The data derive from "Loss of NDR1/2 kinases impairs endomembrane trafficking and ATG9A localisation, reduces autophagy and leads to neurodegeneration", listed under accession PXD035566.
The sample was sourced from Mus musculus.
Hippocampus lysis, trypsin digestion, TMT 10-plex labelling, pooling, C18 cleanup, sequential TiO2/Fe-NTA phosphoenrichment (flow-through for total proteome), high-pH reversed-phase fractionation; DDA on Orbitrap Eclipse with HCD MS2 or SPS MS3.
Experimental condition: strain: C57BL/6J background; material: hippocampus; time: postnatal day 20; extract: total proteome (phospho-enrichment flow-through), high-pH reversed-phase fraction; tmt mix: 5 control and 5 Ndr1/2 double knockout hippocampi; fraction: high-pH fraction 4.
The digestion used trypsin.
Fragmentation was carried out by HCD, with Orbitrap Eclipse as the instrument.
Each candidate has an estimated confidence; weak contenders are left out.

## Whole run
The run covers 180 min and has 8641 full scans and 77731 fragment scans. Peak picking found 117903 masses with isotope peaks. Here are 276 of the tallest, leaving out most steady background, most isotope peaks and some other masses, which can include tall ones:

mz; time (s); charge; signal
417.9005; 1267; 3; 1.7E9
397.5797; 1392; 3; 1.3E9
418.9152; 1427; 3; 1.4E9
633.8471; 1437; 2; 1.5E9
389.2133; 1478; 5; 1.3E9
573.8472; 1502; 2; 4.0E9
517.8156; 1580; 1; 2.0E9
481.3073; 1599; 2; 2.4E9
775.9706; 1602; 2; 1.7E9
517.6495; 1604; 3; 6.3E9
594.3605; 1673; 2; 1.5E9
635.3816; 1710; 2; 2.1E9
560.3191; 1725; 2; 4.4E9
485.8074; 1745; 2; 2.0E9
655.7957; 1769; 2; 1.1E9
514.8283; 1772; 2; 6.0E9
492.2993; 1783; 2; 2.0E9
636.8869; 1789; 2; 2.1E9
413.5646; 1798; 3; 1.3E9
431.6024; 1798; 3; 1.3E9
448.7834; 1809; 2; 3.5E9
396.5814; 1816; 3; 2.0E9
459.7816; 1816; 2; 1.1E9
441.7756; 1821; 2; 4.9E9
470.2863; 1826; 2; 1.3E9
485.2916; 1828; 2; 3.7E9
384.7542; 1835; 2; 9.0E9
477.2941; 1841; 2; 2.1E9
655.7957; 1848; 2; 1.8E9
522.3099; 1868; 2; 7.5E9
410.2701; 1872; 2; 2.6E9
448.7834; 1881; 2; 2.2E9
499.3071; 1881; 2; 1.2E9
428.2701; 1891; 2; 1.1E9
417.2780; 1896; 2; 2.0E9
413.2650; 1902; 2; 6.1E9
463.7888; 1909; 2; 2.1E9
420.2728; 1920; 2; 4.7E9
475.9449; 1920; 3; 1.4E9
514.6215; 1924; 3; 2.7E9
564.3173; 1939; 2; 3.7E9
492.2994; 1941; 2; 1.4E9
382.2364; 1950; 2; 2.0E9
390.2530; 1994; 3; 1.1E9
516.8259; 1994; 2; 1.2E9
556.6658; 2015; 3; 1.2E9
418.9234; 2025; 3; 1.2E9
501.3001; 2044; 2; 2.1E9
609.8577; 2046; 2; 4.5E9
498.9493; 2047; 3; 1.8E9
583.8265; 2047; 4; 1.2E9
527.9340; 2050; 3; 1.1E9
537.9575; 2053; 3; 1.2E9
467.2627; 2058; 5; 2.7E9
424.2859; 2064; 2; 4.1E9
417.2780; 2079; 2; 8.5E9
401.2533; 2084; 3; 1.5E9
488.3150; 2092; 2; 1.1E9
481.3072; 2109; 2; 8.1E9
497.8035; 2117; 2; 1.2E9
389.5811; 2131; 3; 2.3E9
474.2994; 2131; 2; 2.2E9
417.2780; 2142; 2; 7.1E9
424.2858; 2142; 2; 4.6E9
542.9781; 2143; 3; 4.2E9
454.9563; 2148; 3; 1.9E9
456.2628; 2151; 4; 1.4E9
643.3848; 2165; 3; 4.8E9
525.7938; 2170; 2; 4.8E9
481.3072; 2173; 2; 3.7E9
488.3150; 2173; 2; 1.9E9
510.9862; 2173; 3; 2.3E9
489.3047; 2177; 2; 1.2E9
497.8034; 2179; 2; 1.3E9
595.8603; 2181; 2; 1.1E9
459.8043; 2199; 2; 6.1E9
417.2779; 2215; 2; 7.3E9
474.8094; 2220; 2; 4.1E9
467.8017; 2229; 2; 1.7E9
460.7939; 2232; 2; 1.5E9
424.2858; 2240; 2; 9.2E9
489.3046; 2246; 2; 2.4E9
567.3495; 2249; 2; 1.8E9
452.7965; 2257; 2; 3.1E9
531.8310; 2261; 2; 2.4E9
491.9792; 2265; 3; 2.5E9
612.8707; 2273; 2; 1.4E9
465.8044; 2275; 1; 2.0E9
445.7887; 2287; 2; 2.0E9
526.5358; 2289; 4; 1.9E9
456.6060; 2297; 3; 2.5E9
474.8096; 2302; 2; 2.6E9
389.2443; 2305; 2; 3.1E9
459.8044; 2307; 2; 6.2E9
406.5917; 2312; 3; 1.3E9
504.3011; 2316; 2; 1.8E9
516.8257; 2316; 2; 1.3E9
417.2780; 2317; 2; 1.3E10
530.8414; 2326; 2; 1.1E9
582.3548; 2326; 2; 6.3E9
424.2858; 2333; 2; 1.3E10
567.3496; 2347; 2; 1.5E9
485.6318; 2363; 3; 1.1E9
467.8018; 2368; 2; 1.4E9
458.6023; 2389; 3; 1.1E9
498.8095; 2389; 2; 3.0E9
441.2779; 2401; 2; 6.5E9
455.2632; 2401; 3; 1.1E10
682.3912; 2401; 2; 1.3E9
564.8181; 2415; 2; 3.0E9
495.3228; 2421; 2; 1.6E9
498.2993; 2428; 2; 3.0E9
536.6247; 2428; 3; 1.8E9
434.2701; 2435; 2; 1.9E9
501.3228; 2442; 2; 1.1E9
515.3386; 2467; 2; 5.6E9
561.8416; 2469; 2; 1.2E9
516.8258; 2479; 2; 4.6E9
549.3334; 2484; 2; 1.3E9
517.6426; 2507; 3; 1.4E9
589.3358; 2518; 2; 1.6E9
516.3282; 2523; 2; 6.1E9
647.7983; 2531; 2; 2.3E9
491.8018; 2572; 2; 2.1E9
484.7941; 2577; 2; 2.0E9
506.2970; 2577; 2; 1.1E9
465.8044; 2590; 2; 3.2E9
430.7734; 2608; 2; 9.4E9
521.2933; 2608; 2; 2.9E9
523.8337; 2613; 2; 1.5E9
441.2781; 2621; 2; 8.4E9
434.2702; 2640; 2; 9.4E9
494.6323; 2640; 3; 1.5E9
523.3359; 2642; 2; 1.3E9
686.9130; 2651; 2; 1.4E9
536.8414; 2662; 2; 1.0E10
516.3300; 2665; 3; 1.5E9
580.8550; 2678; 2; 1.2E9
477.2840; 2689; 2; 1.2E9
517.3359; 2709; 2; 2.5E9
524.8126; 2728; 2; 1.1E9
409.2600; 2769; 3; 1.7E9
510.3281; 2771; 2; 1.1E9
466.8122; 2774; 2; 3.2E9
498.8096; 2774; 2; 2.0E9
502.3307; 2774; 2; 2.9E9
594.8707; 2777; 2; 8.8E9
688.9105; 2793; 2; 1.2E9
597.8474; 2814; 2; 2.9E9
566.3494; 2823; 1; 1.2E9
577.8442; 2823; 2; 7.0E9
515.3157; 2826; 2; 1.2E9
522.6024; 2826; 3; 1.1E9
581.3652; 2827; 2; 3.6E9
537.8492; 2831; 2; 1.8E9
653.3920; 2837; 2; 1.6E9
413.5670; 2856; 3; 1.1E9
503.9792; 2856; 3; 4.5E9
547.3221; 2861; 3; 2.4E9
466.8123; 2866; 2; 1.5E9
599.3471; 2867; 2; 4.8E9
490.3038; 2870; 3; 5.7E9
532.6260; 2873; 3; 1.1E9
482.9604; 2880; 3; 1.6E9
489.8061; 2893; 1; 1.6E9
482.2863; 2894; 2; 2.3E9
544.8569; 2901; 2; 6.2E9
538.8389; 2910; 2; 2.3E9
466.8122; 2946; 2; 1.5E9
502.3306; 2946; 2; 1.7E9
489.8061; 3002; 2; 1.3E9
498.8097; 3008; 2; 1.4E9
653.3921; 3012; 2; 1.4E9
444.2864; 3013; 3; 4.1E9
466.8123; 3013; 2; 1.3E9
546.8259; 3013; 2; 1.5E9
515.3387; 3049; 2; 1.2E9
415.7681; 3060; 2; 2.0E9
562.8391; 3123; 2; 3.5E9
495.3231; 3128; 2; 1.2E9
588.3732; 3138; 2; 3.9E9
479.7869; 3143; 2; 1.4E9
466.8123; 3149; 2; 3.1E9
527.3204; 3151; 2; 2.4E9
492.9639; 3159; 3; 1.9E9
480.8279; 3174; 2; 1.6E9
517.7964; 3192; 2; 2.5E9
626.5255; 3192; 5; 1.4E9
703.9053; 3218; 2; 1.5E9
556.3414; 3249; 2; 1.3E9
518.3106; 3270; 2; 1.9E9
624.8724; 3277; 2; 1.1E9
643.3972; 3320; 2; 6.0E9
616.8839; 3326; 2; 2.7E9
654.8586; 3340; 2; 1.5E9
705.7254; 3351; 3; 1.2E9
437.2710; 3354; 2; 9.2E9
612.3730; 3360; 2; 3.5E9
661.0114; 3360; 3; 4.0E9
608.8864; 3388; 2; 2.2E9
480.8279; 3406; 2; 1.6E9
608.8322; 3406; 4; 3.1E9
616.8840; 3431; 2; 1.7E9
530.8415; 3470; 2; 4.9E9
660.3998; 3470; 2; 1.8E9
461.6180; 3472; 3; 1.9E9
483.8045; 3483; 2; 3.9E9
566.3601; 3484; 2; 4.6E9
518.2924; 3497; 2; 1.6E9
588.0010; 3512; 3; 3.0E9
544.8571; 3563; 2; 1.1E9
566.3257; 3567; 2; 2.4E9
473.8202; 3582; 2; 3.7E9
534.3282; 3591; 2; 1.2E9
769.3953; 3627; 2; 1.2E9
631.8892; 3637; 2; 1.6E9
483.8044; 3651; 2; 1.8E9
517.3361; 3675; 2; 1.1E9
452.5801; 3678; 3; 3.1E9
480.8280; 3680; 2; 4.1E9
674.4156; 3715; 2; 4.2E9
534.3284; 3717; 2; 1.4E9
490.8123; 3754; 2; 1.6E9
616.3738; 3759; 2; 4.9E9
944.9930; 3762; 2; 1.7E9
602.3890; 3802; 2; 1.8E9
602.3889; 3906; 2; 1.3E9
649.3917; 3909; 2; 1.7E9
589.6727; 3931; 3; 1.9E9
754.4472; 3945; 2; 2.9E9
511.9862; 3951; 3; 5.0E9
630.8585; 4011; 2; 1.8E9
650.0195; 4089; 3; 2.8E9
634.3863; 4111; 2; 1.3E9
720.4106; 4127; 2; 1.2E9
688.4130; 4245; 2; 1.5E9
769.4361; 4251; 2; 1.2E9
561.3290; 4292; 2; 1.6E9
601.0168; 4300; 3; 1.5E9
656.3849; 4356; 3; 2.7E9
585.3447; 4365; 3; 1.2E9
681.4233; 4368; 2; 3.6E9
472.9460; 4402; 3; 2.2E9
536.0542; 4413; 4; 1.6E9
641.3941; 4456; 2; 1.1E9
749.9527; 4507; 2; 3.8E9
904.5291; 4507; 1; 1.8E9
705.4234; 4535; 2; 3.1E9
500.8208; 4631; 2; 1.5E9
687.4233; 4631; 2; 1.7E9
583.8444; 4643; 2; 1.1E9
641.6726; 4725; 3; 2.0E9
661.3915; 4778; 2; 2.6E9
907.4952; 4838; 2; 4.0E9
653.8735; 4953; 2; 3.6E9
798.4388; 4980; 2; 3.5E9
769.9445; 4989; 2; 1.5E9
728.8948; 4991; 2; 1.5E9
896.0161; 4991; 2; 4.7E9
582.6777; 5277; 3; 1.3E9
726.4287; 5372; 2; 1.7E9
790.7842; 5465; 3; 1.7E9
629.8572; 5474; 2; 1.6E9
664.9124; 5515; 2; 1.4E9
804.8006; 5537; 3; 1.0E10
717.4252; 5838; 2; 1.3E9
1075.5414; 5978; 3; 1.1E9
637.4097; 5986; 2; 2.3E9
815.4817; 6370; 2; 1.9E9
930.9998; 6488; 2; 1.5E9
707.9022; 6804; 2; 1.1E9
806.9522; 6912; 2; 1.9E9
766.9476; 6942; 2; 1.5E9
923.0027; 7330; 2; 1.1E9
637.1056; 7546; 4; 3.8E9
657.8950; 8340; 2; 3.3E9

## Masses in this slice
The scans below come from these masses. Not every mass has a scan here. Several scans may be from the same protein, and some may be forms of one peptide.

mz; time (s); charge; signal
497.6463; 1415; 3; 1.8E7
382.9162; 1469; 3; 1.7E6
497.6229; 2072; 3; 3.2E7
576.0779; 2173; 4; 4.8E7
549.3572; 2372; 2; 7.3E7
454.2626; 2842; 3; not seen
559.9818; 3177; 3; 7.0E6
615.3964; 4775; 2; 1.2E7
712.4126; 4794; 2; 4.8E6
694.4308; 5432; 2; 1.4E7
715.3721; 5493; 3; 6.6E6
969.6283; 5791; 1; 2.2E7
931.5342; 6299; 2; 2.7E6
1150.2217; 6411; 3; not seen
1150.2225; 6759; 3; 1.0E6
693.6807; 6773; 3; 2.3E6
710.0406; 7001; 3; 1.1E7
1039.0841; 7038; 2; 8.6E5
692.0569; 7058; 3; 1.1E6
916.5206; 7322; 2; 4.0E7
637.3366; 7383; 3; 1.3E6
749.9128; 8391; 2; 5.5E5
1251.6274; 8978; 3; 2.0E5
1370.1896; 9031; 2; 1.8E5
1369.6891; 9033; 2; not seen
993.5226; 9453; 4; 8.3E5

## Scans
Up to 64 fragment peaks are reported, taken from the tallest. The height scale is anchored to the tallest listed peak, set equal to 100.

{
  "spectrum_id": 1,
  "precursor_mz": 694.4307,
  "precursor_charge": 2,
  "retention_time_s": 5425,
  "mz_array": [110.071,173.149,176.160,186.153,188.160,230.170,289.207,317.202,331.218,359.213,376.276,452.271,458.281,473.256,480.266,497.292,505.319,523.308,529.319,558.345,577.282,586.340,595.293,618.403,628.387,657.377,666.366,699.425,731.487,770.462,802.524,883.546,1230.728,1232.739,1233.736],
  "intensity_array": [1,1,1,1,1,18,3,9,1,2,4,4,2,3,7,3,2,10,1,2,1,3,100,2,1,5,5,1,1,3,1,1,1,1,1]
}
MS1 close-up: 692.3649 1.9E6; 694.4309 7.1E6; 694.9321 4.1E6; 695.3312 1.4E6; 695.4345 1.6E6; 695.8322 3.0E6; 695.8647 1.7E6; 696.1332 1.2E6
Matched peaks:
  230.170 intact tag
  376.276 y1+
  458.281 b2+
  523.308 y8++
  529.319 b3+
  558.345 y3-H2O+
  628.387 b4+
  699.425 b5+
Sequences that fit:
* (+229.16)-LDAVAIEAK(+229.16) (85%)
* (+229.16)-LDAVAIAEK(+229.16) (5%)
Protein: Ankyrin repeat- and BTB/POZ domain-containing protein 3 (Abtb3, Q6GQW0)
Probable second peptide in the scan: (+229.16)-ENLAILEK(+229.16) (2+, m/z 694.43): b2+ 473.256, y2+ 505.319, b3+ 586.340, y3+ 618.403, b4+ 657.377, y4+ 731.487, b5+ 770.462, y5+ 802.524, b6+ 883.546

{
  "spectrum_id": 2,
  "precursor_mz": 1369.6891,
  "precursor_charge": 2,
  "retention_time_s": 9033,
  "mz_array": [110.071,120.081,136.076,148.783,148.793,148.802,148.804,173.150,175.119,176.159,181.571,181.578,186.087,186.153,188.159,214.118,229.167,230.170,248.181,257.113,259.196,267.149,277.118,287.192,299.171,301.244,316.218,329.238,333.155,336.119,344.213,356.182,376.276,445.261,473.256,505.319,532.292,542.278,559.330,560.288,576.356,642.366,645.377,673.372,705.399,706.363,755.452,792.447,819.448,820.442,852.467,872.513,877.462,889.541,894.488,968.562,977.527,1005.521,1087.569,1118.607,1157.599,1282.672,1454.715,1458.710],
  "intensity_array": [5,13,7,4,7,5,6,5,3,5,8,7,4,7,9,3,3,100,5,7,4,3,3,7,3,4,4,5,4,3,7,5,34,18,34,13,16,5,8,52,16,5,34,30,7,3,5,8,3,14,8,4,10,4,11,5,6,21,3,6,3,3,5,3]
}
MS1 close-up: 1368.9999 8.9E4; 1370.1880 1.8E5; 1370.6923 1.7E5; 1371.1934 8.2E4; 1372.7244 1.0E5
Matched peaks:
  120.081 F immonium
  136.076 Y immonium
  186.087 int. GQ
  230.170 intact tag
  259.196 a1+
  277.118 int. FE
  287.192 b1+
  299.171 int. GQL
  316.218 a2+
  333.155 int. FGQ
  336.119 int. YGD
  344.213 b2+
  376.276 y1+
  445.261 a3+
  473.256 b3+
  505.319 y2+
  532.292 a4+
  542.278 b4-H2O+
  559.330 y3-NH3+
  560.288 b4+
  576.356 y3+
  645.377 a5+
  673.372 b5+
  705.399 y4+
  792.447 a6+
  820.442 b6+
  852.467 y5+
  877.462 b7+
  977.527 a8+
  1005.521 b8+
  1118.607 b9+
  1157.599 y8+
Sequences that fit:
* (+229.16)-GGESIFGQLYGDQASFFEAEK(+229.16) (99%)
Protein: Peptidyl-prolyl cis-trans isomerase-like 4 (Ppil4, Q9CXG3)

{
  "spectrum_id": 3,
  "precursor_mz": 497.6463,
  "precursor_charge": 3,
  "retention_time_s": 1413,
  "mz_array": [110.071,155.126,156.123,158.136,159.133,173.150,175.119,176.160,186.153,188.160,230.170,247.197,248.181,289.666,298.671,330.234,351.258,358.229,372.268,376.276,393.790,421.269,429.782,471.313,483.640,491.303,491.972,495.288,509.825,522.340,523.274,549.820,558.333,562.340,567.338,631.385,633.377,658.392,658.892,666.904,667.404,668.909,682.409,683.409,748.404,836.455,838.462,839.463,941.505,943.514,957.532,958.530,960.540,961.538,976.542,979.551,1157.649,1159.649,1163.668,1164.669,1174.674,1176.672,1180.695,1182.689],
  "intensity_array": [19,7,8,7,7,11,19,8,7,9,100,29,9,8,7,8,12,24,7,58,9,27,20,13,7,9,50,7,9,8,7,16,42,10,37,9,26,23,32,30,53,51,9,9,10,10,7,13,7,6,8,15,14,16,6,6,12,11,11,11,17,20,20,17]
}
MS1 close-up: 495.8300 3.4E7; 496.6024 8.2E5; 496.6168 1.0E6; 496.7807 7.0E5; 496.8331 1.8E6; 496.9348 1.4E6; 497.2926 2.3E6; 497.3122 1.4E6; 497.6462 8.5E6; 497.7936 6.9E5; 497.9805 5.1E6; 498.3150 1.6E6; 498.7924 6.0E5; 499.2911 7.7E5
Matched peaks:
  230.170 intact tag
  372.268 b2++
  376.276 y1+
  421.269 b3-NH3++
  429.782 b3++
  491.303 y2+
  491.972 parent-NH3+++
  549.820 b6-NH3++
  558.333 b6++
  562.340 y3+
  633.377 y4+
  748.404 y5+
Sequences that fit:
* (+229.16)-K(+229.16)RDAADK(+229.16) (80%)

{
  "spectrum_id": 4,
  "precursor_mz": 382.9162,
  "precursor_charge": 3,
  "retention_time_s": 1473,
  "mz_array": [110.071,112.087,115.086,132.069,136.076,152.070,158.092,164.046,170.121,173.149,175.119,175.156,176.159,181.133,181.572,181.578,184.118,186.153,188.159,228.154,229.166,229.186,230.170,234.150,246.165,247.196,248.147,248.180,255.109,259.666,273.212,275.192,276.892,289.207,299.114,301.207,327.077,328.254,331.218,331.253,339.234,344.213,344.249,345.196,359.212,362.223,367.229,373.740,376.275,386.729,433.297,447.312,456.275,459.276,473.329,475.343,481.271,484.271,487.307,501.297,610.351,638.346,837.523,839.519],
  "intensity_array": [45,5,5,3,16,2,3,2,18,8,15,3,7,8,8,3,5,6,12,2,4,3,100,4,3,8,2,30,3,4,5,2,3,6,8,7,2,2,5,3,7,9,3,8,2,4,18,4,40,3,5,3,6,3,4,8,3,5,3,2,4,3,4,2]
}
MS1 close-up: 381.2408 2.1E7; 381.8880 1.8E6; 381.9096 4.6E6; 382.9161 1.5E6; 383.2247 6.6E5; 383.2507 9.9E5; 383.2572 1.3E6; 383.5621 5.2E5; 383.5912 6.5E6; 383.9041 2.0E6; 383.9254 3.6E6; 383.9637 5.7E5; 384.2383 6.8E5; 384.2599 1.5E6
Matched peaks: -
Sequences that fit: no reliable match

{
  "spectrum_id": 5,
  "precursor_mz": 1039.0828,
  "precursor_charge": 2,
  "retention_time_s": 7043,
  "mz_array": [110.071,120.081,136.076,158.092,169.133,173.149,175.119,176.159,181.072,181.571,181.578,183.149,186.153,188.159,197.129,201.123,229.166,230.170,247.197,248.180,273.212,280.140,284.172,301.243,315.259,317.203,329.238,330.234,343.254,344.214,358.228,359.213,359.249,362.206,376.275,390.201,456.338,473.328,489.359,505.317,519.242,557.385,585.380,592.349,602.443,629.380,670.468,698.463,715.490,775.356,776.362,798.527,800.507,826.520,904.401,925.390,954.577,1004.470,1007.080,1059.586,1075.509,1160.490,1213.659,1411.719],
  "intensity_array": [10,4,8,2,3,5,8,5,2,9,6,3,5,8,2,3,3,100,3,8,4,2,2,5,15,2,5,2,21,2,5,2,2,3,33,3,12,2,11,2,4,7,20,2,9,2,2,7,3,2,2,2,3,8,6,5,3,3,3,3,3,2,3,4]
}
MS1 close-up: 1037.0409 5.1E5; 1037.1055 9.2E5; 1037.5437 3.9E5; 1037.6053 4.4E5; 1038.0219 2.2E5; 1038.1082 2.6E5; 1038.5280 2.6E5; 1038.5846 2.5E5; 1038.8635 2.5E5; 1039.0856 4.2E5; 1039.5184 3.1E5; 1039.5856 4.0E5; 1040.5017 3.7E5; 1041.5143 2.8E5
Matched peaks:
  230.170 intact tag
  315.259 a1+
  343.254 b1+
  359.249 y1-NH3+
  376.275 y1+
  456.338 b2+
  489.359 y2+
  557.385 a3+
  585.380 b3+
  602.443 y3+
  670.468 a4+
  698.463 b4+
  798.527 a5+
  800.507 y5-CH4SO+
  826.520 b5+
  954.577 b6+
  1007.080 parent-CH4SO++
  1059.586 y8-CH4SO+
  1213.659 b9+
  1411.719 b11-CH4SO+
Sequences that fit:
* (+229.16)-ILELQQSGDM(+15.99)DILK(+229.16) (99%)
Protein: Glutamate receptor ionotropic, delta-2 (Grid2, Q61625)

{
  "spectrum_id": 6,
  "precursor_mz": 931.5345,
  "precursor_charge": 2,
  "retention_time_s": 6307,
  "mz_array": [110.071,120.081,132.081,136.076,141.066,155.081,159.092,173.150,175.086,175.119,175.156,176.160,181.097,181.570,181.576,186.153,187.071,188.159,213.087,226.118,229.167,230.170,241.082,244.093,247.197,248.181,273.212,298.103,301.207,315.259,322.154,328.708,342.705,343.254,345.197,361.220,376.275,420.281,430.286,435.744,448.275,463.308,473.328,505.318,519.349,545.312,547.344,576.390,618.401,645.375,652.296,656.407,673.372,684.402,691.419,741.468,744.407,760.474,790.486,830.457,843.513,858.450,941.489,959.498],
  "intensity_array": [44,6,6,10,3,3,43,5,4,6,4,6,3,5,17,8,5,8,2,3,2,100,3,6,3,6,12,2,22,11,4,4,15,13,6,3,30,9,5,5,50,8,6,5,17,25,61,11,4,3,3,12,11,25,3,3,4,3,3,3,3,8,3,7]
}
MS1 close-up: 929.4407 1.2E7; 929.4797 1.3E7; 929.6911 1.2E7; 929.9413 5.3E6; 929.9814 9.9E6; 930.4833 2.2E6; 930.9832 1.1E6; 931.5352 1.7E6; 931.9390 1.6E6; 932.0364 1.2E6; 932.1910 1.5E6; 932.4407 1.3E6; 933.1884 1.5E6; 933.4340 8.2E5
Matched peaks:
  230.170 intact tag
  315.259 a1+
  343.254 b1+
  376.275 y1+
  430.286 b2+
  463.308 y2+
  545.312 b3+
  576.390 y3+
  645.375 a4+
  673.372 b4+
  691.419 y4+
  744.407 b5+
  790.486 y5+
  830.457 a6+
  858.450 b6+
  941.489 b7-H2O+
  959.498 b7+
Sequences that fit:
* (+229.16)-LSDQANTLVDLSK(+229.16) (99%)
Protein: Small conductance calcium-activated potassium channel protein 3 (Kcnn3, P58391)

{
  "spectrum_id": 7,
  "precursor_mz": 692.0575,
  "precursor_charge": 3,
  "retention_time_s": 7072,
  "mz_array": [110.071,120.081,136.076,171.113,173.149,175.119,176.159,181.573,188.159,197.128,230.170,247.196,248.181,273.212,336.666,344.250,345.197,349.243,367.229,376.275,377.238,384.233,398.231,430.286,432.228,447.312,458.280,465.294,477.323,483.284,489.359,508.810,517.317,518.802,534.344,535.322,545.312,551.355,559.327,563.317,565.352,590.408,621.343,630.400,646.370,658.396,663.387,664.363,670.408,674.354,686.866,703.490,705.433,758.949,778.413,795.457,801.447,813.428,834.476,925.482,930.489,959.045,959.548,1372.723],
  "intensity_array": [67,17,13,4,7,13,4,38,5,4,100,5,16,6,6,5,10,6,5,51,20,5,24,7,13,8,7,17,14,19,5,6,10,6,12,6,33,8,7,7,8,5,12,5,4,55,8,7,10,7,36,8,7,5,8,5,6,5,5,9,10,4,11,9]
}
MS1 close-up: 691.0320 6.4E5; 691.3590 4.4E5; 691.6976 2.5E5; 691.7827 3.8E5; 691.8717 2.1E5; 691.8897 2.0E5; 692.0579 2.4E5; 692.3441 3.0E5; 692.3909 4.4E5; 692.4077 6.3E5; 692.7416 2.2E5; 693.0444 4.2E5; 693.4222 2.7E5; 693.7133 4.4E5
Matched peaks:
  110.071 H immonium
  120.081 F immonium
  171.113 int. IG
  230.170 intact tag
  345.197 b1+
  376.275 y1+
  398.231 b5++
  430.286 y2-NH3+
  432.228 b2+
  447.312 y2+
  483.284 b7++
  517.317 a3+
  518.802 b8++
  534.344 y3+
  545.312 b3+
  630.400 a4+
  658.396 b4+
  663.387 y4+
  778.413 y5+
  795.457 b5+
  925.482 y6+
Sequences that fit:
* (+229.16)-DSIIHIGAIFDESAK(+229.16) (99%)
Protein: Glutamate receptor ionotropic, delta-2 (Grid2, Q61625)

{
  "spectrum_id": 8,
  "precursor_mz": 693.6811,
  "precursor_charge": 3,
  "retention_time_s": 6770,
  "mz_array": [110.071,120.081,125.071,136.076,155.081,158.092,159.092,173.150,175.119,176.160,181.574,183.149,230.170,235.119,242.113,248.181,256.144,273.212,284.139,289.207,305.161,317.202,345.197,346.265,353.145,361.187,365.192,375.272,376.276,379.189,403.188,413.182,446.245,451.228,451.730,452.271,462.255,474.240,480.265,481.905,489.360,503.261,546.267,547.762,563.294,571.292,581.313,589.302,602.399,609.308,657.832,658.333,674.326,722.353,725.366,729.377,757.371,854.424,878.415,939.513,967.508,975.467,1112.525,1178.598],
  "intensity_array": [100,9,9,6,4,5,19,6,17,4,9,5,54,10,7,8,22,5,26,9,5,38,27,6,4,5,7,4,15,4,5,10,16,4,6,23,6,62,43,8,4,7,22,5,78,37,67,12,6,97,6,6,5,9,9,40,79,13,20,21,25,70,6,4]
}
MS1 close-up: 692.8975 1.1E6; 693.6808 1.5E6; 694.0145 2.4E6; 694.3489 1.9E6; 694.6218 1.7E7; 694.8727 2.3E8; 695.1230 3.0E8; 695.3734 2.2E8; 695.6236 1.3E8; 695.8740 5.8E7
Matched peaks:
  110.071 H immonium
  120.081 F immonium
  155.081 int. PG
  158.092 y1-NH3+
  159.092 W immonium
  175.119 y1+
  230.170 intact tag
  235.119 int. HP
  242.113 int. PGS
  256.144 int. PW-CO
  284.139 int. PW
  305.161 y2-NH3+
  317.202 a1+
  345.197 b1+
  413.182 int. EPW
  446.245 a2+
  474.240 b2+
  546.267 y5-NH3+
  547.762 y9-H2O++
  563.294 y5+
  571.292 b3+
  674.326 y6-H2O+
  729.377 a4+
  757.371 b4+
  854.424 b5+
  878.415 y7+
  939.513 a6+
  967.508 b6+
  975.467 y8+
  1112.525 y9+
Sequences that fit:
* (+229.16)-DEPWPLHPWEPGSFR (99%)
Protein: Large ribosomal subunit protein uL3m (Mrpl3, Q99N95)

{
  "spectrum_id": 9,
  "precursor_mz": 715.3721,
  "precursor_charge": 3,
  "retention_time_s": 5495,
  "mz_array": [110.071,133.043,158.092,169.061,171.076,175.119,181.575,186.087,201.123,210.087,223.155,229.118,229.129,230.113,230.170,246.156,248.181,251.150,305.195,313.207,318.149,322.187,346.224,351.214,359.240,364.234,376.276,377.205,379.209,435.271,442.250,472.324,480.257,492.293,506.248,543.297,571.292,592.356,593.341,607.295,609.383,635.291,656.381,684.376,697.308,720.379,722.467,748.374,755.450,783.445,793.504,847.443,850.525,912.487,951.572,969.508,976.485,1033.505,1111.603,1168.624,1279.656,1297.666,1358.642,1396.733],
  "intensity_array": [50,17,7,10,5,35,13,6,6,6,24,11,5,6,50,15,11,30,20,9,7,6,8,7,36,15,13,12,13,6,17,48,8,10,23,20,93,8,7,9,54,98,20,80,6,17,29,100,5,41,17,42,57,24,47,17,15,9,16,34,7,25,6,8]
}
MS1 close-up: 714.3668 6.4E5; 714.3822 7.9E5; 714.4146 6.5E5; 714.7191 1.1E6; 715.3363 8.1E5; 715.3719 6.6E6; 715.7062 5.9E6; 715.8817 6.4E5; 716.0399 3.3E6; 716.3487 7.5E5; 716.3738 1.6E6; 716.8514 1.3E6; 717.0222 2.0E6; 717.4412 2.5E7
Matched peaks:
  110.071 H immonium
  133.043 C(cam) immonium
  158.092 y1-NH3+
  175.119 y1+
  201.123 int. VE-CO
  223.155 int. LH-CO
  229.118 int. VE
  229.129 y2-NH3+
  230.113 int. TGA
  230.170 intact tag
  246.156 y2+
  251.150 int. LH
  305.195 y5++
  322.187 int. ALH
  359.240 y3+
  364.234 int. LHI
  377.205 b1+
  379.209 int. GALH
  435.271 int. ALHI
  442.250 b2-CH4SO+
  472.324 y4+
  506.248 b2+
  571.292 b3-CH4SO+
  592.356 y5-NH3+
  607.295 a3+
  609.383 y5+
  635.291 b3+
  684.376 b4-CH4SO+
  720.379 a4+
  722.467 y6+
  748.374 b4+
  783.445 b5-CH4SO+
  793.504 y7+
  847.443 b5+
  850.525 y8+
  912.487 b6-CH4SO+
  951.572 y9+
  969.508 b7-CH4SO+
  976.485 b6+
  1033.505 b7+
  1111.603 y10+
  1168.624 y11+
  1279.656 y12-H2O+
  1297.666 y12+
  1358.642 b11-CH4SO+
  1396.733 y13+
Sequences that fit:
* (+229.16)-M(+15.99)EEIVEGC(+57.02)TGALHILAR (99%)
Protein: Catenin beta-1 (Ctnnb1, Q02248) (or a close relative)

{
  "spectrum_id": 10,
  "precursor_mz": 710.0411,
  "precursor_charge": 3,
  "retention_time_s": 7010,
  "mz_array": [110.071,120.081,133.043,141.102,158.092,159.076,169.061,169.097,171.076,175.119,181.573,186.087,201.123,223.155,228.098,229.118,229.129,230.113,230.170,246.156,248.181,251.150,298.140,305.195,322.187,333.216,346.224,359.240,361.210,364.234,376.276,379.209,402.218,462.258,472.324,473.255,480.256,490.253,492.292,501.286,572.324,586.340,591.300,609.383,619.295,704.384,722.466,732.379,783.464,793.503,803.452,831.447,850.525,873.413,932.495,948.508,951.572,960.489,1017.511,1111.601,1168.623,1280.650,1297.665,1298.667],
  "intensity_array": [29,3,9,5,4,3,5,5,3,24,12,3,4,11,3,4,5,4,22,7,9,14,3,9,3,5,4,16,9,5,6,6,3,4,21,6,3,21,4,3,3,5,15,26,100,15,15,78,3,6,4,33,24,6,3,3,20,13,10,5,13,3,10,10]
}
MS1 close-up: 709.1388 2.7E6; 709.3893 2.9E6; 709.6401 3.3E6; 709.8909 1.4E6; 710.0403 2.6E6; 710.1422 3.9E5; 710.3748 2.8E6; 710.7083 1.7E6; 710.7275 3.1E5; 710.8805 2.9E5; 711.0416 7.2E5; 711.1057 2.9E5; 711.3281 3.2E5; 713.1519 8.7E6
Compared with scan 9, the neutral mass is about 15.99 Da lighter. The peaks in common include that scan's y5++, y6+, y7+, y8+, y9+, y10+, y11+ and y12+. Shifted by that mass: scan 9's b1+ to 361.210, b2+ to 490.253, b3+ to 619.295, b4+ to 732.379, b5+ to 831.447.
Matched peaks:
  110.071 H immonium
  133.043 C(cam) immonium
  158.092 y1-NH3+
  159.076 int. TG
  175.119 y1+
  201.123 int. VE-CO
  223.155 int. LH-CO
  229.118 int. VE
  229.129 y2-NH3+
  230.113 int. TGA
  230.170 intact tag
  246.156 y2+
  251.150 int. LH
  305.195 y5++
  322.187 int. ALH
  333.216 a1+
  359.240 y3+
  361.210 b1+
  364.234 int. LHI
  379.209 int. GALH
  462.258 a2+
  472.324 y4+
  490.253 b2+
  591.300 a3+
  609.383 y5+
  619.295 b3+
  704.384 a4+
  722.466 y6+
  732.379 b4+
  793.503 y7+
  803.452 a5+
  831.447 b5+
  850.525 y8+
  932.495 a6+
  951.572 y9+
  960.489 b6+
  1017.511 b7+
  1111.601 y10+
  1168.623 y11+
  1280.650 y12-NH3+
  1297.665 y12+
  1298.667 y12+ isotope
Sequences that fit:
* (+229.16)-MEEIVEGC(+57.02)TGALHILAR (99%)
Protein: Catenin beta-1 (Ctnnb1, Q02248) (or a close relative)

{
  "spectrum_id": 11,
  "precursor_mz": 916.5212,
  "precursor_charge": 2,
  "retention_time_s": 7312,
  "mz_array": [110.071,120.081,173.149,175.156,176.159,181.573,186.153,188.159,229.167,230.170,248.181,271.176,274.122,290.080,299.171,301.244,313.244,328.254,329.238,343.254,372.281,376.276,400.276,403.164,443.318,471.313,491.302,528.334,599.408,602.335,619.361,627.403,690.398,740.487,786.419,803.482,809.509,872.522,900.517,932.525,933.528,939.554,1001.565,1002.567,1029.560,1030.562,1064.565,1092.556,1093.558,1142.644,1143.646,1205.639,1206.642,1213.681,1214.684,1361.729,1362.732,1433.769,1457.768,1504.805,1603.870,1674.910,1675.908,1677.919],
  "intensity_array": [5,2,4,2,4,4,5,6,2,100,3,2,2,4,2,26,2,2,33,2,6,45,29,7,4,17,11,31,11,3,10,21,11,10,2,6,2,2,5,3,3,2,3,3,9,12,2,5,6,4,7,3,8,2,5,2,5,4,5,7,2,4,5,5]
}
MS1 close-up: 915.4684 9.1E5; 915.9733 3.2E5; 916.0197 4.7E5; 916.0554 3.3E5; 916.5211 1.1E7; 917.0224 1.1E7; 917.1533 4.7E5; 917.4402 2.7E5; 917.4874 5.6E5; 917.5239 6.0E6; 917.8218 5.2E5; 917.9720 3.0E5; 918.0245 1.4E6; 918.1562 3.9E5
Matched peaks:
  230.170 intact tag
  274.122 int. LC(+57.02)
  290.080 int. C(+57.02)E
  299.171 int. AAGV
  301.244 a1+
  329.238 b1+
  372.281 a2+
  376.276 y1+
  400.276 b2+
  403.164 int. LC(+57.02)E
  443.318 a3+
  471.313 b3+
  491.302 y2+
  528.334 b4+
  599.408 a5+
  602.335 y3-NH3+
  619.361 y3+
  627.403 b5+
  690.398 y4+
  740.487 b6+
  803.482 y5+
  872.522 a7+
  900.517 b7+
  932.525 y6+
  933.528 y6+ isotope
  1001.565 a8+
  1002.567 a8+ isotope
  1029.560 b8+
  1092.556 y7+
  1093.558 y7+ isotope
  1142.644 b9+
  1205.639 y8+
  1213.681 b10+
  1361.729 y10+
Sequences that fit:
* (+229.16)-VAAGVLC(+57.02)ELAQDK(+229.16) (99%)
Protein: Catenin beta-1 (Ctnnb1, Q02248) (or a close relative)

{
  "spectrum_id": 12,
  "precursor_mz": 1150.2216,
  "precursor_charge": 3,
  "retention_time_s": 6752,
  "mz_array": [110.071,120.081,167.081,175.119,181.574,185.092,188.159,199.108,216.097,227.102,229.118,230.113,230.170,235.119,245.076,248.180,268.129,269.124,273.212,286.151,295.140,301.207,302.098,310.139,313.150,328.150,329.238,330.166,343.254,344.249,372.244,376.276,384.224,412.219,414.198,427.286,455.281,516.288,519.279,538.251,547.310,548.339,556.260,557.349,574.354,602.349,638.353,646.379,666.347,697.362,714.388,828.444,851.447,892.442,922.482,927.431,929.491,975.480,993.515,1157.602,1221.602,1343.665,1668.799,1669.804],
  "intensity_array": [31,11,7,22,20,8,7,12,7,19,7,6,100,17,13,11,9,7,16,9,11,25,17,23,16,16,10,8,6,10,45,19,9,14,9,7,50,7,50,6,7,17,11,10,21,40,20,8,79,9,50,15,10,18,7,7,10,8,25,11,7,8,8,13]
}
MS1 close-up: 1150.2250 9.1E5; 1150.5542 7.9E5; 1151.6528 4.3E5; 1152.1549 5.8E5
Matched peaks:
  110.071 H immonium
  120.081 F immonium
  175.119 y1+
  230.170 intact tag
  273.212 a1+
  286.151 y2-NH3+
  295.140 int. PTN-H2O
  301.207 b1+
  302.098 int. DEG
  310.139 int. PET-H2O
  313.150 int. PTN
  328.150 int. PET
  330.166 int. TLD
  344.249 a2+
  372.244 b2+
  412.219 int. PTNV
  414.198 int. PSTQ
  455.281 b3-CH4SO+
  516.288 y4+
  519.279 b3+
  556.260 int. PETLD
  602.349 b4-CH4SO+
  638.353 a4+
  666.347 b4+
  697.362 y6-NH3+
  714.388 y6+
  828.444 b6-CH4SO+
  851.447 y7+
  892.442 b6+
  922.482 y8+
  929.491 b7-CH4SO+
  975.480 b7-H2O+
  993.515 y9+
  1157.602 b9-CH4SO+
  1221.602 b9+
  1343.665 b11-CH4SO+
  1668.799 y15+
  1669.804 y15+ isotope
Sequences that fit:
* (+229.16)-AAM(+15.99)FPETLDEGMQIPSTQFDAAHPTNVQR via the M+1 peak (90%)
Protein: Catenin beta-1 (Ctnnb1, Q02248)

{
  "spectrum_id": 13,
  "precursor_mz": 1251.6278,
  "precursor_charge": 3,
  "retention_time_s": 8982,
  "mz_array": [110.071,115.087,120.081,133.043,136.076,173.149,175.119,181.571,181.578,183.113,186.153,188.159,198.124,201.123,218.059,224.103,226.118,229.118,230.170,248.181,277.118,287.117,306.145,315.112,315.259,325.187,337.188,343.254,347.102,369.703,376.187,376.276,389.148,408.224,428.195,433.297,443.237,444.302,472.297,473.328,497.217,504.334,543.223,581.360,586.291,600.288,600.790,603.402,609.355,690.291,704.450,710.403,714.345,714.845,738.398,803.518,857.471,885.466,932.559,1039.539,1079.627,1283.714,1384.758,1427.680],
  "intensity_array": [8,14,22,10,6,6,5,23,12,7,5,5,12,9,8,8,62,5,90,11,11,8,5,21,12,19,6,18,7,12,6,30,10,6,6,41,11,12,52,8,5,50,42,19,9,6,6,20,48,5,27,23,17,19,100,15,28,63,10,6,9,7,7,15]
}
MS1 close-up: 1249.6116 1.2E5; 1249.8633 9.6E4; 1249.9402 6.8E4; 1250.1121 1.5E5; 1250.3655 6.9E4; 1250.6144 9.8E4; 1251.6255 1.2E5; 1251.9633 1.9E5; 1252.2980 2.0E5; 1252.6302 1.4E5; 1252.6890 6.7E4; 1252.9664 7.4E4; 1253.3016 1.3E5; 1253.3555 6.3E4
Matched peaks:
  110.071 H immonium
  120.081 F immonium
  133.043 C(cam) immonium
  183.113 int. VT-H2O
  198.124 int. PQ-CO
  201.123 int. VT
  218.059 int. GC(+57.02)
  226.118 int. PQ
  229.118 int. LD
  230.170 intact tag
  277.118 int. EF
  306.145 int. TGF
  315.112 int. PGC(+57.02)
  315.259 a1+
  325.187 int. PQV
  343.254 b1+
  347.102 int. C(+57.02)GE
  369.703 b4++
  376.187 int. FEV
  376.276 y1+
  389.148 int. C(+57.02)LD
  428.195 int. PGC(+57.02)L
  433.297 y2+
  443.237 b5++
  444.302 a2+
  472.297 b2+
  504.334 y3+
  543.223 int. EHEF
  581.360 a3+
  600.288 b8++
  600.790 b8++ isotope
  603.402 y4+
  609.355 b3+
  704.450 y5+
  710.403 a4+
  714.345 b10++
  714.845 b10++ isotope
  738.398 b4+
  803.518 y6+
  857.471 a5+
  885.466 b5+
  932.559 y7+
  1039.539 b7+
  1079.627 y8+
  1283.714 y10+
  1384.758 y11+
  1427.680 b10+
Sequences that fit:
* (+229.16)-LEHEFPGC(+57.02)LDIC(+57.02)GEGTPQVTGFFEVTVAGK(+229.16) (99%)
Protein: Selenoprotein W (Selenow, P63300)

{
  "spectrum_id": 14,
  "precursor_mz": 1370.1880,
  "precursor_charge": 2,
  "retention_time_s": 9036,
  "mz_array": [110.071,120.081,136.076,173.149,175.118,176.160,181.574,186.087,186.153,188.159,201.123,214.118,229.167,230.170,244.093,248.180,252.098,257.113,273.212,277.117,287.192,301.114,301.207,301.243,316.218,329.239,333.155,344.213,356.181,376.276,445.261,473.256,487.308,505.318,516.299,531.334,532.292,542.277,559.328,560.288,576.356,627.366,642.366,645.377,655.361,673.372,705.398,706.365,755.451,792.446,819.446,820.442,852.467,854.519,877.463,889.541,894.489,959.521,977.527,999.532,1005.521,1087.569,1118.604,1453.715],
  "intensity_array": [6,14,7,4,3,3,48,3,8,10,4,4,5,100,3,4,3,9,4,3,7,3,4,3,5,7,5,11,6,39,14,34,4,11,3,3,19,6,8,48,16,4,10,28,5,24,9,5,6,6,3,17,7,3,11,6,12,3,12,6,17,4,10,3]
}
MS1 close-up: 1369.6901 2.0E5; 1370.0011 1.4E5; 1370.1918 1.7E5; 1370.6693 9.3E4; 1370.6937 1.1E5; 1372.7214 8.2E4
Matched peaks:
  120.081 F immonium
  136.076 Y immonium
  186.087 int. GQ
  201.123 int. SI
  230.170 intact tag
  244.093 int. DQ
  277.117 int. FE
  287.192 b1+
  301.114 int. GDQ
  316.218 a2+
  333.155 int. FGQ
  344.213 b2+
  376.276 y1+
  445.261 a3+
  473.256 b3+
  487.308 y2-H2O+
  505.318 y2+
  532.292 a4+
  542.277 b4-H2O+
  559.328 y3-NH3+
  560.288 b4+
  576.356 y3+
  645.377 a5+
  655.361 b5-H2O+
  673.372 b5+
  705.398 y4+
  792.446 a6+
  820.442 b6+
  852.467 y5+
  877.463 b7+
  977.527 a8+
  999.532 y6+
  1005.521 b8+
  1118.604 b9+
  1453.715 b12+
Sequences that fit:
* (+229.16)-GGESIFGQLYGDQASFFEAEK(+229.16) via the M+1 peak (99%)
Protein: Peptidyl-prolyl cis-trans isomerase-like 4 (Ppil4, Q9CXG3)

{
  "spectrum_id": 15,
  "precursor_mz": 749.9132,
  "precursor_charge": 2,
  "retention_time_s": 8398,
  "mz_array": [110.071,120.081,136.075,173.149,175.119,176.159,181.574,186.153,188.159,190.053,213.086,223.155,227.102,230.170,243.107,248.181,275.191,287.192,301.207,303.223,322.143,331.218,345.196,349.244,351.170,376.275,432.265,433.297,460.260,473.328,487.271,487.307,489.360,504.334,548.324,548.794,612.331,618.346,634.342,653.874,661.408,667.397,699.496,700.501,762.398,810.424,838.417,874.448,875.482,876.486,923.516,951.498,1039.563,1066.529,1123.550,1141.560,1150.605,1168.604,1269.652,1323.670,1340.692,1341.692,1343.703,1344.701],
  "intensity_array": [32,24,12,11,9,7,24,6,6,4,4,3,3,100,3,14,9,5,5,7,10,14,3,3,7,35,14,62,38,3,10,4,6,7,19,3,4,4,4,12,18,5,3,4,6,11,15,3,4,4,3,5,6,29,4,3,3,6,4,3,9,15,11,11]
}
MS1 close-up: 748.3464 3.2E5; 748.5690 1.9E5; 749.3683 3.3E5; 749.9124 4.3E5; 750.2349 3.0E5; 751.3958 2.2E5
Matched peaks:
  120.081 F immonium
  190.053 b1+
  230.170 intact tag
  376.275 y1+
  433.297 y2+
  548.324 y3+
  661.408 y4+
  810.424 a6+
  838.417 b6+
  951.498 b7+
  1066.529 b8+
  1123.550 b9+
Sequences that fit:
* (+42.01)-M(+15.99)FIFQLIDGK(+229.16) (25%)
Protein: Gamma-tubulin complex component 5 (Tubgcp5, Q8BKN5), if the peptide is right

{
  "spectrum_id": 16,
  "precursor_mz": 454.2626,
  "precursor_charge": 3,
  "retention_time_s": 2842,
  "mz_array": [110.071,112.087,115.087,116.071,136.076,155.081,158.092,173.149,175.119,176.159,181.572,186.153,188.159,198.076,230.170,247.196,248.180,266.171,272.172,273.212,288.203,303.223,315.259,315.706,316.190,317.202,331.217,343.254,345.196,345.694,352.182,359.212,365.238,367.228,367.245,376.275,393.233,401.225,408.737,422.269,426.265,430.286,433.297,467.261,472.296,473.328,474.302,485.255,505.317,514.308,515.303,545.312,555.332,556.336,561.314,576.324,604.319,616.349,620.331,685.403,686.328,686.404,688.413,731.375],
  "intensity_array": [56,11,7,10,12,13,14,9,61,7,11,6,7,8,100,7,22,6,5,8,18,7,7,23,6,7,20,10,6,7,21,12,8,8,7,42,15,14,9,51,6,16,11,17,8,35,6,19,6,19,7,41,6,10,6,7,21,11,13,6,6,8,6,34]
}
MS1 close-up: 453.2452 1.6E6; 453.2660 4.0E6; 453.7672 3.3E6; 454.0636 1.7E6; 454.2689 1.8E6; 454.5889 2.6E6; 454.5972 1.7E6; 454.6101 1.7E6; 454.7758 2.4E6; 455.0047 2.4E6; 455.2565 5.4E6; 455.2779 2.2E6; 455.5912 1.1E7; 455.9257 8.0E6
Matched peaks:
  112.087 R-NH3 immonium
  158.092 y1-NH3+
  175.119 y1+
  230.170 intact tag
  266.171 y4++
  303.223 a1+
  315.706 y5++
  331.217 b1+
  401.225 y3-NH3+
  408.737 y7++
  430.286 b2+
  514.308 y4-NH3+
  545.312 b3+
  616.349 b4+
  731.375 b5+
Sequences that fit:
* (+229.16)-TVDADVLSRR (99%)
Protein: BOS complex subunit NCLN (Ncln, Q8VCM8)

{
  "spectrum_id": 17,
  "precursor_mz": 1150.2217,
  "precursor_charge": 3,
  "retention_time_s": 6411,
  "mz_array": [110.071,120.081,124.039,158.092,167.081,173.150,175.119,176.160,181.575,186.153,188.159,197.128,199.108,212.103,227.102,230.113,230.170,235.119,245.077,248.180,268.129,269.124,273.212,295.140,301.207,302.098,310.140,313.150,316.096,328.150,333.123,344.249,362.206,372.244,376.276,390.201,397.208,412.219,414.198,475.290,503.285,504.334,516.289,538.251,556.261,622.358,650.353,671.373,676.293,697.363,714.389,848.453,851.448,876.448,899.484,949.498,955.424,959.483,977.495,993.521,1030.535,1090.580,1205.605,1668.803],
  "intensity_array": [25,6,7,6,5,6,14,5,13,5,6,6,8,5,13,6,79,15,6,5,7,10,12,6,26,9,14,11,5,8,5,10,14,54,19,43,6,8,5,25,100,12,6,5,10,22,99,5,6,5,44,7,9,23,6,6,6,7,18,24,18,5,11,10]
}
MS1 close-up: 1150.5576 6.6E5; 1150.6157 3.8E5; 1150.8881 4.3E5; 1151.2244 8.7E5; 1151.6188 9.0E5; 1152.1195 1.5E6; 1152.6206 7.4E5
Matched peaks:
  110.071 H immonium
  120.081 F immonium
  158.092 y1-NH3+
  175.119 y1+
  199.108 int. PT
  212.103 int. TQ-H2O
  227.102 int. PE
  230.113 int. TQ
  230.170 intact tag
  235.119 int. HP
  245.077 int. DE
  273.212 a1+
  295.140 int. PTN-H2O
  301.207 b1+
  302.098 int. DEG
  310.140 int. PET-H2O
  313.150 int. PTN
  328.150 int. PET
  333.123 int. GM(+15.99)Q
  344.249 a2+
  372.244 b2+
  412.219 int. PTNV
  414.198 int. PSTQ
  475.290 a3+
  503.285 b3+
  516.289 y4+
  556.261 int. PETLD
  622.358 a4+
  650.353 b4+
  676.293 int. PSTQFD
  697.363 y6-NH3+
  714.389 y6+
  848.453 a6+
  851.448 y7+
  876.448 b6+
  949.498 a7+
  959.483 b7-H2O+
  977.495 b7+
  993.521 y9+
  1090.580 b8+
  1205.605 b9+
  1668.803 y15+
Sequences that fit:
* (+229.16)-AAMFPETLDEGM(+15.99)QIPSTQFDAAHPTNVQR via the M+1 peak (98%)
Protein: Catenin beta-1 (Ctnnb1, Q02248)

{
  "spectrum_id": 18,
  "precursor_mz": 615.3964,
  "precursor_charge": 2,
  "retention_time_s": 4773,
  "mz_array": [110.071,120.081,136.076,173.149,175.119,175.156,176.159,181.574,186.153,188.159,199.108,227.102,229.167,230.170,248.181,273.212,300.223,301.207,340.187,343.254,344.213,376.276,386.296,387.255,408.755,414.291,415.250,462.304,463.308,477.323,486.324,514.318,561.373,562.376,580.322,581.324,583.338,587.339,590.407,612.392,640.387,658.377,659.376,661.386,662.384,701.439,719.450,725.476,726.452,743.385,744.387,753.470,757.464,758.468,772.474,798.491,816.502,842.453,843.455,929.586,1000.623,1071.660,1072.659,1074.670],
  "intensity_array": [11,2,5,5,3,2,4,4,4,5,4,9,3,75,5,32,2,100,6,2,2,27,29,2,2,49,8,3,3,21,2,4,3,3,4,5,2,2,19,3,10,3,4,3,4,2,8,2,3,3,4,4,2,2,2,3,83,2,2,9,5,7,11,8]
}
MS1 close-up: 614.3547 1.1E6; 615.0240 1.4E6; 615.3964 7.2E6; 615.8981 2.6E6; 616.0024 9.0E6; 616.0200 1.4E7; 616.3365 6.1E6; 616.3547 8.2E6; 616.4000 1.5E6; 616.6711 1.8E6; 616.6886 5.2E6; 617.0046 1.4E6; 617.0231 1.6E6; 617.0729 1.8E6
Matched peaks:
  199.108 int. PE-CO
  227.102 int. PE
  230.170 intact tag
  273.212 a1+
  301.207 b1+
  340.187 int. IPE
  376.276 y1+
  386.296 a2+
  408.755 y5++
  414.291 b2+
  477.323 y2+
  590.407 y3+
  612.392 a4+
  640.387 b4+
  701.439 y4-H2O+
  719.450 y4+
  725.476 a5+
  753.470 b5+
  798.491 y5-H2O+
  816.502 y5+
  929.586 y6+
Sequences that fit:
* (+229.16)-AIPELTK(+229.16) (60%)
* (+229.16)-ALPELTK(+229.16) (35%)
Protein: Catenin beta-1 (Ctnnb1, Q02248) (or a close relative)
Probable second peptide in the scan: (+229.16)-HVDYVVDQVVSK(+229.16) (3+, m/z 616.02): y2+ 463.308, y3+ 562.376, b3+ 581.324, b4+ 744.387, b5+ 843.455

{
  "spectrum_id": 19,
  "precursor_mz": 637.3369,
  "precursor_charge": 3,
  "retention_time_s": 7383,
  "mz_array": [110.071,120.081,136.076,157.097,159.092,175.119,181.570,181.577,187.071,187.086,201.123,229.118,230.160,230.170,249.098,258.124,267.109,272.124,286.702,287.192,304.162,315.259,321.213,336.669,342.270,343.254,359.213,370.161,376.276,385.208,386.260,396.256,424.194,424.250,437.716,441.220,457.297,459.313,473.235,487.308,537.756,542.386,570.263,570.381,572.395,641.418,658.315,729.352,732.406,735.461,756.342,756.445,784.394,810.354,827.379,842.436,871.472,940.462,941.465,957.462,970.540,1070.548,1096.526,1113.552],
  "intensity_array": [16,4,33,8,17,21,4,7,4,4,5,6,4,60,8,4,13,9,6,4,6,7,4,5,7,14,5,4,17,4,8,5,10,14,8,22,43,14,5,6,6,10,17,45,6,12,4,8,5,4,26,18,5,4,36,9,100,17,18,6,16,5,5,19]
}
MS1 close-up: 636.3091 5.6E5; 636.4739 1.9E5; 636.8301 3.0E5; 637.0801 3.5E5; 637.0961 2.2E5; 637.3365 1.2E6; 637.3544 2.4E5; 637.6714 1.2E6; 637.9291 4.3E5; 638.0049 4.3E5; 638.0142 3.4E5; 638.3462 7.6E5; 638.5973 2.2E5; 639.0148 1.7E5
Matched peaks:
  110.071 H immonium
  159.092 W immonium
  175.119 y1+
  187.071 int. AD
  230.170 intact tag
  249.098 int. EH-H2O
  258.124 int. AW
  267.109 int. EH
  304.162 y2+
  315.259 a1+
  343.254 b1+
  370.161 y5-NH3++
  424.194 y3-NH3+
  441.220 y3+
  457.297 b2+
  542.386 a3+
  570.263 y4+
  570.381 b3+
  641.418 b4+
  756.342 y5+
  756.445 b5+
  810.354 y6-NH3+
  827.379 y6+
  871.472 b6+
  940.462 y7+
  941.465 y7+ isotope
  970.540 b7+
Sequences that fit:
* (+229.16)-INLADDVLAWEHER (99%)
Protein: BOS complex subunit NCLN (Ncln, Q8VCM8)

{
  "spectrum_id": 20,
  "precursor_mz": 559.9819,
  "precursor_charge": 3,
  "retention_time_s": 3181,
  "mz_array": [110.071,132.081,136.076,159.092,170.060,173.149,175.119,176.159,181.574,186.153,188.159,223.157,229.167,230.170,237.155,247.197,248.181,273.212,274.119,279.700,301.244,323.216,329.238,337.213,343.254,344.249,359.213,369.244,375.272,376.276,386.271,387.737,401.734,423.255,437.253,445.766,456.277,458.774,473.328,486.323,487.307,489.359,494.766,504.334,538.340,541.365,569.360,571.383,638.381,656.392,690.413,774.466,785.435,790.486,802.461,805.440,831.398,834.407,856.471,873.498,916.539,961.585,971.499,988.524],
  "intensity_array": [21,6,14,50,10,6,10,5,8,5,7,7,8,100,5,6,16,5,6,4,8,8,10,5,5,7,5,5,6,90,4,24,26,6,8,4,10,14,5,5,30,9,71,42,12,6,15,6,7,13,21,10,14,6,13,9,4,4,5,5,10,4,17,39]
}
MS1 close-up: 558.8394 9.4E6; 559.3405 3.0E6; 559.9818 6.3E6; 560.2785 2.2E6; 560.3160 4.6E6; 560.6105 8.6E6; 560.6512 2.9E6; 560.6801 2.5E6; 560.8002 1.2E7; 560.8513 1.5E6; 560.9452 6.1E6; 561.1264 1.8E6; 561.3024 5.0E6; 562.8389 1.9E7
Matched peaks:
  159.092 W immonium
  230.170 intact tag
  237.155 b2++
  337.213 b4++
  376.276 y1+
  386.271 b1+
  401.734 b5++
  437.253 b6++
  456.277 b2-NH3+
  486.323 y2-H2O+
  487.307 y2-NH3+
  494.766 b7++
  504.334 y2+
  569.360 b3-NH3+
  656.392 b4-NH3+
  690.413 y3+
  774.466 a5+
  785.435 b5-NH3+
  802.461 b5+
  805.440 y4+
  856.471 b6-NH3+
  873.498 b6+
  971.499 b7-NH3+
  988.524 b7+
Sequences that fit:
* (+229.16)-RSLSEADWQK(+229.16) (99%)
Protein: Methionine-R-sulfoxide reductase B2, mitochondrial (Msrb2, Q78J03)

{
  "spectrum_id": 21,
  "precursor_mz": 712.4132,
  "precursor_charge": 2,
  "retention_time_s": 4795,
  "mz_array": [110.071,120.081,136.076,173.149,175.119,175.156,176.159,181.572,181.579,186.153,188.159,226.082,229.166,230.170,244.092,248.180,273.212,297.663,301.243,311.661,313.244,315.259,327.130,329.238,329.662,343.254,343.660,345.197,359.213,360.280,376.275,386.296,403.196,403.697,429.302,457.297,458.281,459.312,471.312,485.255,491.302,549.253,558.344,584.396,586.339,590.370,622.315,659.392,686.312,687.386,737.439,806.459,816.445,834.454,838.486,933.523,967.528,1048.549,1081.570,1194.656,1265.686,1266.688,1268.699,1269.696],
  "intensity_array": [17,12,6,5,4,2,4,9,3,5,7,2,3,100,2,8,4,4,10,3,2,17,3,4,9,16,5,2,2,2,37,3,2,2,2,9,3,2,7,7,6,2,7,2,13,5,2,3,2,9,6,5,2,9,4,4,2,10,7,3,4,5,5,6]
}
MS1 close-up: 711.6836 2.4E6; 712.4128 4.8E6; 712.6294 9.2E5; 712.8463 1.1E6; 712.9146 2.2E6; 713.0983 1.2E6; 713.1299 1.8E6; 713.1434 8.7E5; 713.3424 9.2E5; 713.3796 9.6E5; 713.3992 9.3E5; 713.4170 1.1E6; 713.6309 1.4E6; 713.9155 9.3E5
Matched peaks:
  120.081 F immonium
  230.170 intact tag
  315.259 a1+
  343.254 b1+
  376.275 y1+
  429.302 a2+
  457.297 b2+
  491.302 y2+
  558.344 a3+
  586.339 b3+
  590.370 y3+
  659.392 a4+
  687.386 b4+
  737.439 y4+
  806.459 a5+
  816.445 b5-H2O+
  834.454 b5+
  838.486 y5+
  933.523 b6+
  967.528 y6+
  1048.549 b7+
  1081.570 y7+
Sequences that fit:
* (+229.16)-INETFVDK(+229.16) (99%)
Protein: Peptidyl-prolyl cis-trans isomerase-like 4 (Ppil4, Q9CXG3)

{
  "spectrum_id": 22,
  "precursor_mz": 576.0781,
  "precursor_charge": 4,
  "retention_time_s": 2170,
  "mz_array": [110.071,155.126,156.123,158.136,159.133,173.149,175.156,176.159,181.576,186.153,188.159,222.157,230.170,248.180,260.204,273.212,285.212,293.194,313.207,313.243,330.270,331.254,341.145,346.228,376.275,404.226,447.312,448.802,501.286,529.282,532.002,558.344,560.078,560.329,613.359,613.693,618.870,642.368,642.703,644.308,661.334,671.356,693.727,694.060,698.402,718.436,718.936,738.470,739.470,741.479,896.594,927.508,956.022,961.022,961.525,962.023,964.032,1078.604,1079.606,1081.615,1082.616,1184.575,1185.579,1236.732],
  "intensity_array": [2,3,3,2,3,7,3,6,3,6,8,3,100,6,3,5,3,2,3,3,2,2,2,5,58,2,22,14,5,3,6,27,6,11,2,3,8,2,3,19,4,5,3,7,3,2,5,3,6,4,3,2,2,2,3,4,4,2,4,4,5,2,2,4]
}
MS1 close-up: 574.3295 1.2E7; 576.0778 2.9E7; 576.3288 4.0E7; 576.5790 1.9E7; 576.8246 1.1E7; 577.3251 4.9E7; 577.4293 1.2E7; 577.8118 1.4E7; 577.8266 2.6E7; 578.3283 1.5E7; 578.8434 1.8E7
Matched peaks:
  230.170 intact tag
  341.145 int. PQD
  376.275 y1+
  448.802 y3++
  529.282 b3-CH4SO+
  532.002 y7+++
  560.078 parent-CH4SO++++
  560.329 parent-CH4SO++++ isotope
  613.359 y9+++
  613.693 y9+++ isotope
  618.870 y6++
  642.368 y10+++
  642.703 y10+++ isotope
  644.308 b4-CH4SO+
  698.402 int. DK(+229.16)PQ
  896.594 y3+
  1236.732 y6+
Sequences that fit:
* (+229.16)-M(+15.99)SEDK(+229.16)PQDYK(+229.16)K(+229.16) (99%)
Protein: Catenin beta-1 (Ctnnb1, Q02248)

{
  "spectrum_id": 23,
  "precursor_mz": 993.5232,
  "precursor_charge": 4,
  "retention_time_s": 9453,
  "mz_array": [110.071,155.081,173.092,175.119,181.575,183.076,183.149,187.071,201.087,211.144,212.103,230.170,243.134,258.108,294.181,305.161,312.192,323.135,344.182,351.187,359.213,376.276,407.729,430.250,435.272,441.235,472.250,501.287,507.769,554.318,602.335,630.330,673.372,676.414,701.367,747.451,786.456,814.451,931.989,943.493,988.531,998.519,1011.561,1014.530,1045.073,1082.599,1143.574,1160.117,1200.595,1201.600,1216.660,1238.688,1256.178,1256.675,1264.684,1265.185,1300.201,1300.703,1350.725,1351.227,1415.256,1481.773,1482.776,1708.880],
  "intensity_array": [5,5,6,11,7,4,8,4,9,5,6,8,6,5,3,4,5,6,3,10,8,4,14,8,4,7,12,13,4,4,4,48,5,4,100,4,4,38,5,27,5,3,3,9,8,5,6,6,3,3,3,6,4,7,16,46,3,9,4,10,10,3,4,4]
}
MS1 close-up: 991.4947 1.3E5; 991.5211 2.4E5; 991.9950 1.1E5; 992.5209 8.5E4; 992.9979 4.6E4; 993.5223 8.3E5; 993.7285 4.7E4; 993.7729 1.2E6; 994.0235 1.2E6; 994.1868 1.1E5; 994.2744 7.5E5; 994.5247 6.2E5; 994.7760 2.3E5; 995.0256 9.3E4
Matched peaks:
  110.071 H immonium
  155.081 int. AT-H2O
  173.092 int. AT
  175.119 y1+
  183.076 int. AE-H2O
  183.149 int. PL-CO
  187.071 int. EG
  201.087 int. AE
  211.144 int. PL
  230.170 intact tag
  243.134 int. IE
  258.108 int. AEG
  294.181 int. PLT-H2O
  305.161 y2-NH3+
  312.192 int. PLT
  344.182 int. LTE
  359.213 b1+
  430.250 b2+
  435.272 y3+
  441.235 int. PLTE
  501.287 b3+
  554.318 int. PLTEL
  602.335 a4+
  630.330 b4+
  673.372 a5+
  676.414 y6+
  701.367 b5+
  747.451 y7+
  786.456 a6+
  814.451 b6+
  943.493 b7+
  1011.561 y9+
  1014.530 b8+
  1082.599 y10+
  1143.574 b9+
  1200.595 b10+
  1201.600 b10+ isotope
  1238.688 y12+
  1256.178 y23-NH3++
  1256.675 y23-NH3++ isotope
  1264.684 y23++
  1265.185 y23++ isotope
  1300.201 y24++
  1300.703 y24++ isotope
  1350.725 y25++
  1351.227 y25++ isotope
  1481.773 y14+
  1482.776 y14+ isotope
Sequences that fit:
* (+229.16)-EAAEAIEAEGATAPLTELLHSRNEGVATYAAAVLFR (99%)
Protein: Catenin beta-1 (Ctnnb1, Q02248)

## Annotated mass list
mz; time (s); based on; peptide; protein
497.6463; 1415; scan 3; (+229.16)-K(+229.16)RDAADK(+229.16) (uncertain); -
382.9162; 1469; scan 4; unknown; -
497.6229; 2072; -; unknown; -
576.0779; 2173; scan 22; (+229.16)-M(+15.99)SEDK(+229.16)PQDYK(+229.16)K(+229.16); Ctnnb1
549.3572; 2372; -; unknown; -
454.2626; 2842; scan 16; (+229.16)-TVDADVLSRR; Ncln
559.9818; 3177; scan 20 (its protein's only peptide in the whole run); (+229.16)-RSLSEADWQK(+229.16); Msrb2 (rests on one peptide)
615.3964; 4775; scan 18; (+229.16)-AIPELTK(+229.16) (I or L uncertain); Ctnnb1 (or a close relative)
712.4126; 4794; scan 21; (+229.16)-INETFVDK(+229.16); Ppil4
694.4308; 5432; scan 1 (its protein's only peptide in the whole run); (+229.16)-LDAVAIEAK(+229.16); Abtb3 (rests on one peptide)
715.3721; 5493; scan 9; (+229.16)-M(+15.99)EEIVEGC(+57.02)TGALHILAR; Ctnnb1 (or a close relative)
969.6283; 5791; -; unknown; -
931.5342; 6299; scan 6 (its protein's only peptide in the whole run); (+229.16)-LSDQANTLVDLSK(+229.16); Kcnn3 (rests on one peptide)
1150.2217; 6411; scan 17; (+229.16)-AAMFPETLDEGM(+15.99)QIPSTQFDAAHPTNVQR via the M+1 peak; Ctnnb1
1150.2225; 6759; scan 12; (+229.16)-AAM(+15.99)FPETLDEGMQIPSTQFDAAHPTNVQR via the M+1 peak; Ctnnb1
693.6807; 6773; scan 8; (+229.16)-DEPWPLHPWEPGSFR; Mrpl3
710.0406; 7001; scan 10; (+229.16)-MEEIVEGC(+57.02)TGALHILAR; Ctnnb1 (or a close relative)
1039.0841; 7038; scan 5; (+229.16)-ILELQQSGDM(+15.99)DILK(+229.16); Grid2
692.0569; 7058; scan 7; (+229.16)-DSIIHIGAIFDESAK(+229.16); Grid2
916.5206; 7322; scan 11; (+229.16)-VAAGVLC(+57.02)ELAQDK(+229.16); Ctnnb1 (or a close relative)
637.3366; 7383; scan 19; (+229.16)-INLADDVLAWEHER; Ncln
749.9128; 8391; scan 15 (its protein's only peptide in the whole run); (+42.01)-M(+15.99)FIFQLIDGK(+229.16) (only a guess); Tubgcp5, if the peptide is right (rests on one peptide)
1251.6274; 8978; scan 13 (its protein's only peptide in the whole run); (+229.16)-LEHEFPGC(+57.02)LDIC(+57.02)GEGTPQVTGFFEVTVAGK(+229.16); Selenow (rests on one peptide)
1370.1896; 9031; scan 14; (+229.16)-GGESIFGQLYGDQASFFEAEK(+229.16) via the M+1 peak; Ppil4
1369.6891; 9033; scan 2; (+229.16)-GGESIFGQLYGDQASFFEAEK(+229.16); Ppil4
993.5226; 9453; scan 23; (+229.16)-EAAEAIEAEGATAPLTELLHSRNEGVATYAAAVLFR; Ctnnb1

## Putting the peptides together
- Scans 2, 14 and 21: 2 peptides of Peptidyl-prolyl cis-trans isomerase-like 4 (Ppil4, Q9CXG3). These scans cover residues 62-82 and 139-146 of its 492 residues.
- Scans 5 and 7: 2 peptides of Glutamate receptor ionotropic, delta-2 (Grid2, Q61625). These scans cover residues 24-38 and 788-801 of its 1007 residues.
- Scans 9, 10, 11, 12, 17, 18, 22 and 23: 6 peptides of Catenin beta-1 (Ctnnb1, Q02248). These scans cover residues 96-124, 152-158, 566-582 and 613-672 of its 781 residues. 3 of the peptides could also come from a close relative.
- Scans 16 and 19: 2 peptides of BOS complex subunit NCLN (Ncln, Q8VCM8). These scans cover residues 74-83 and 361-374 of its 563 residues.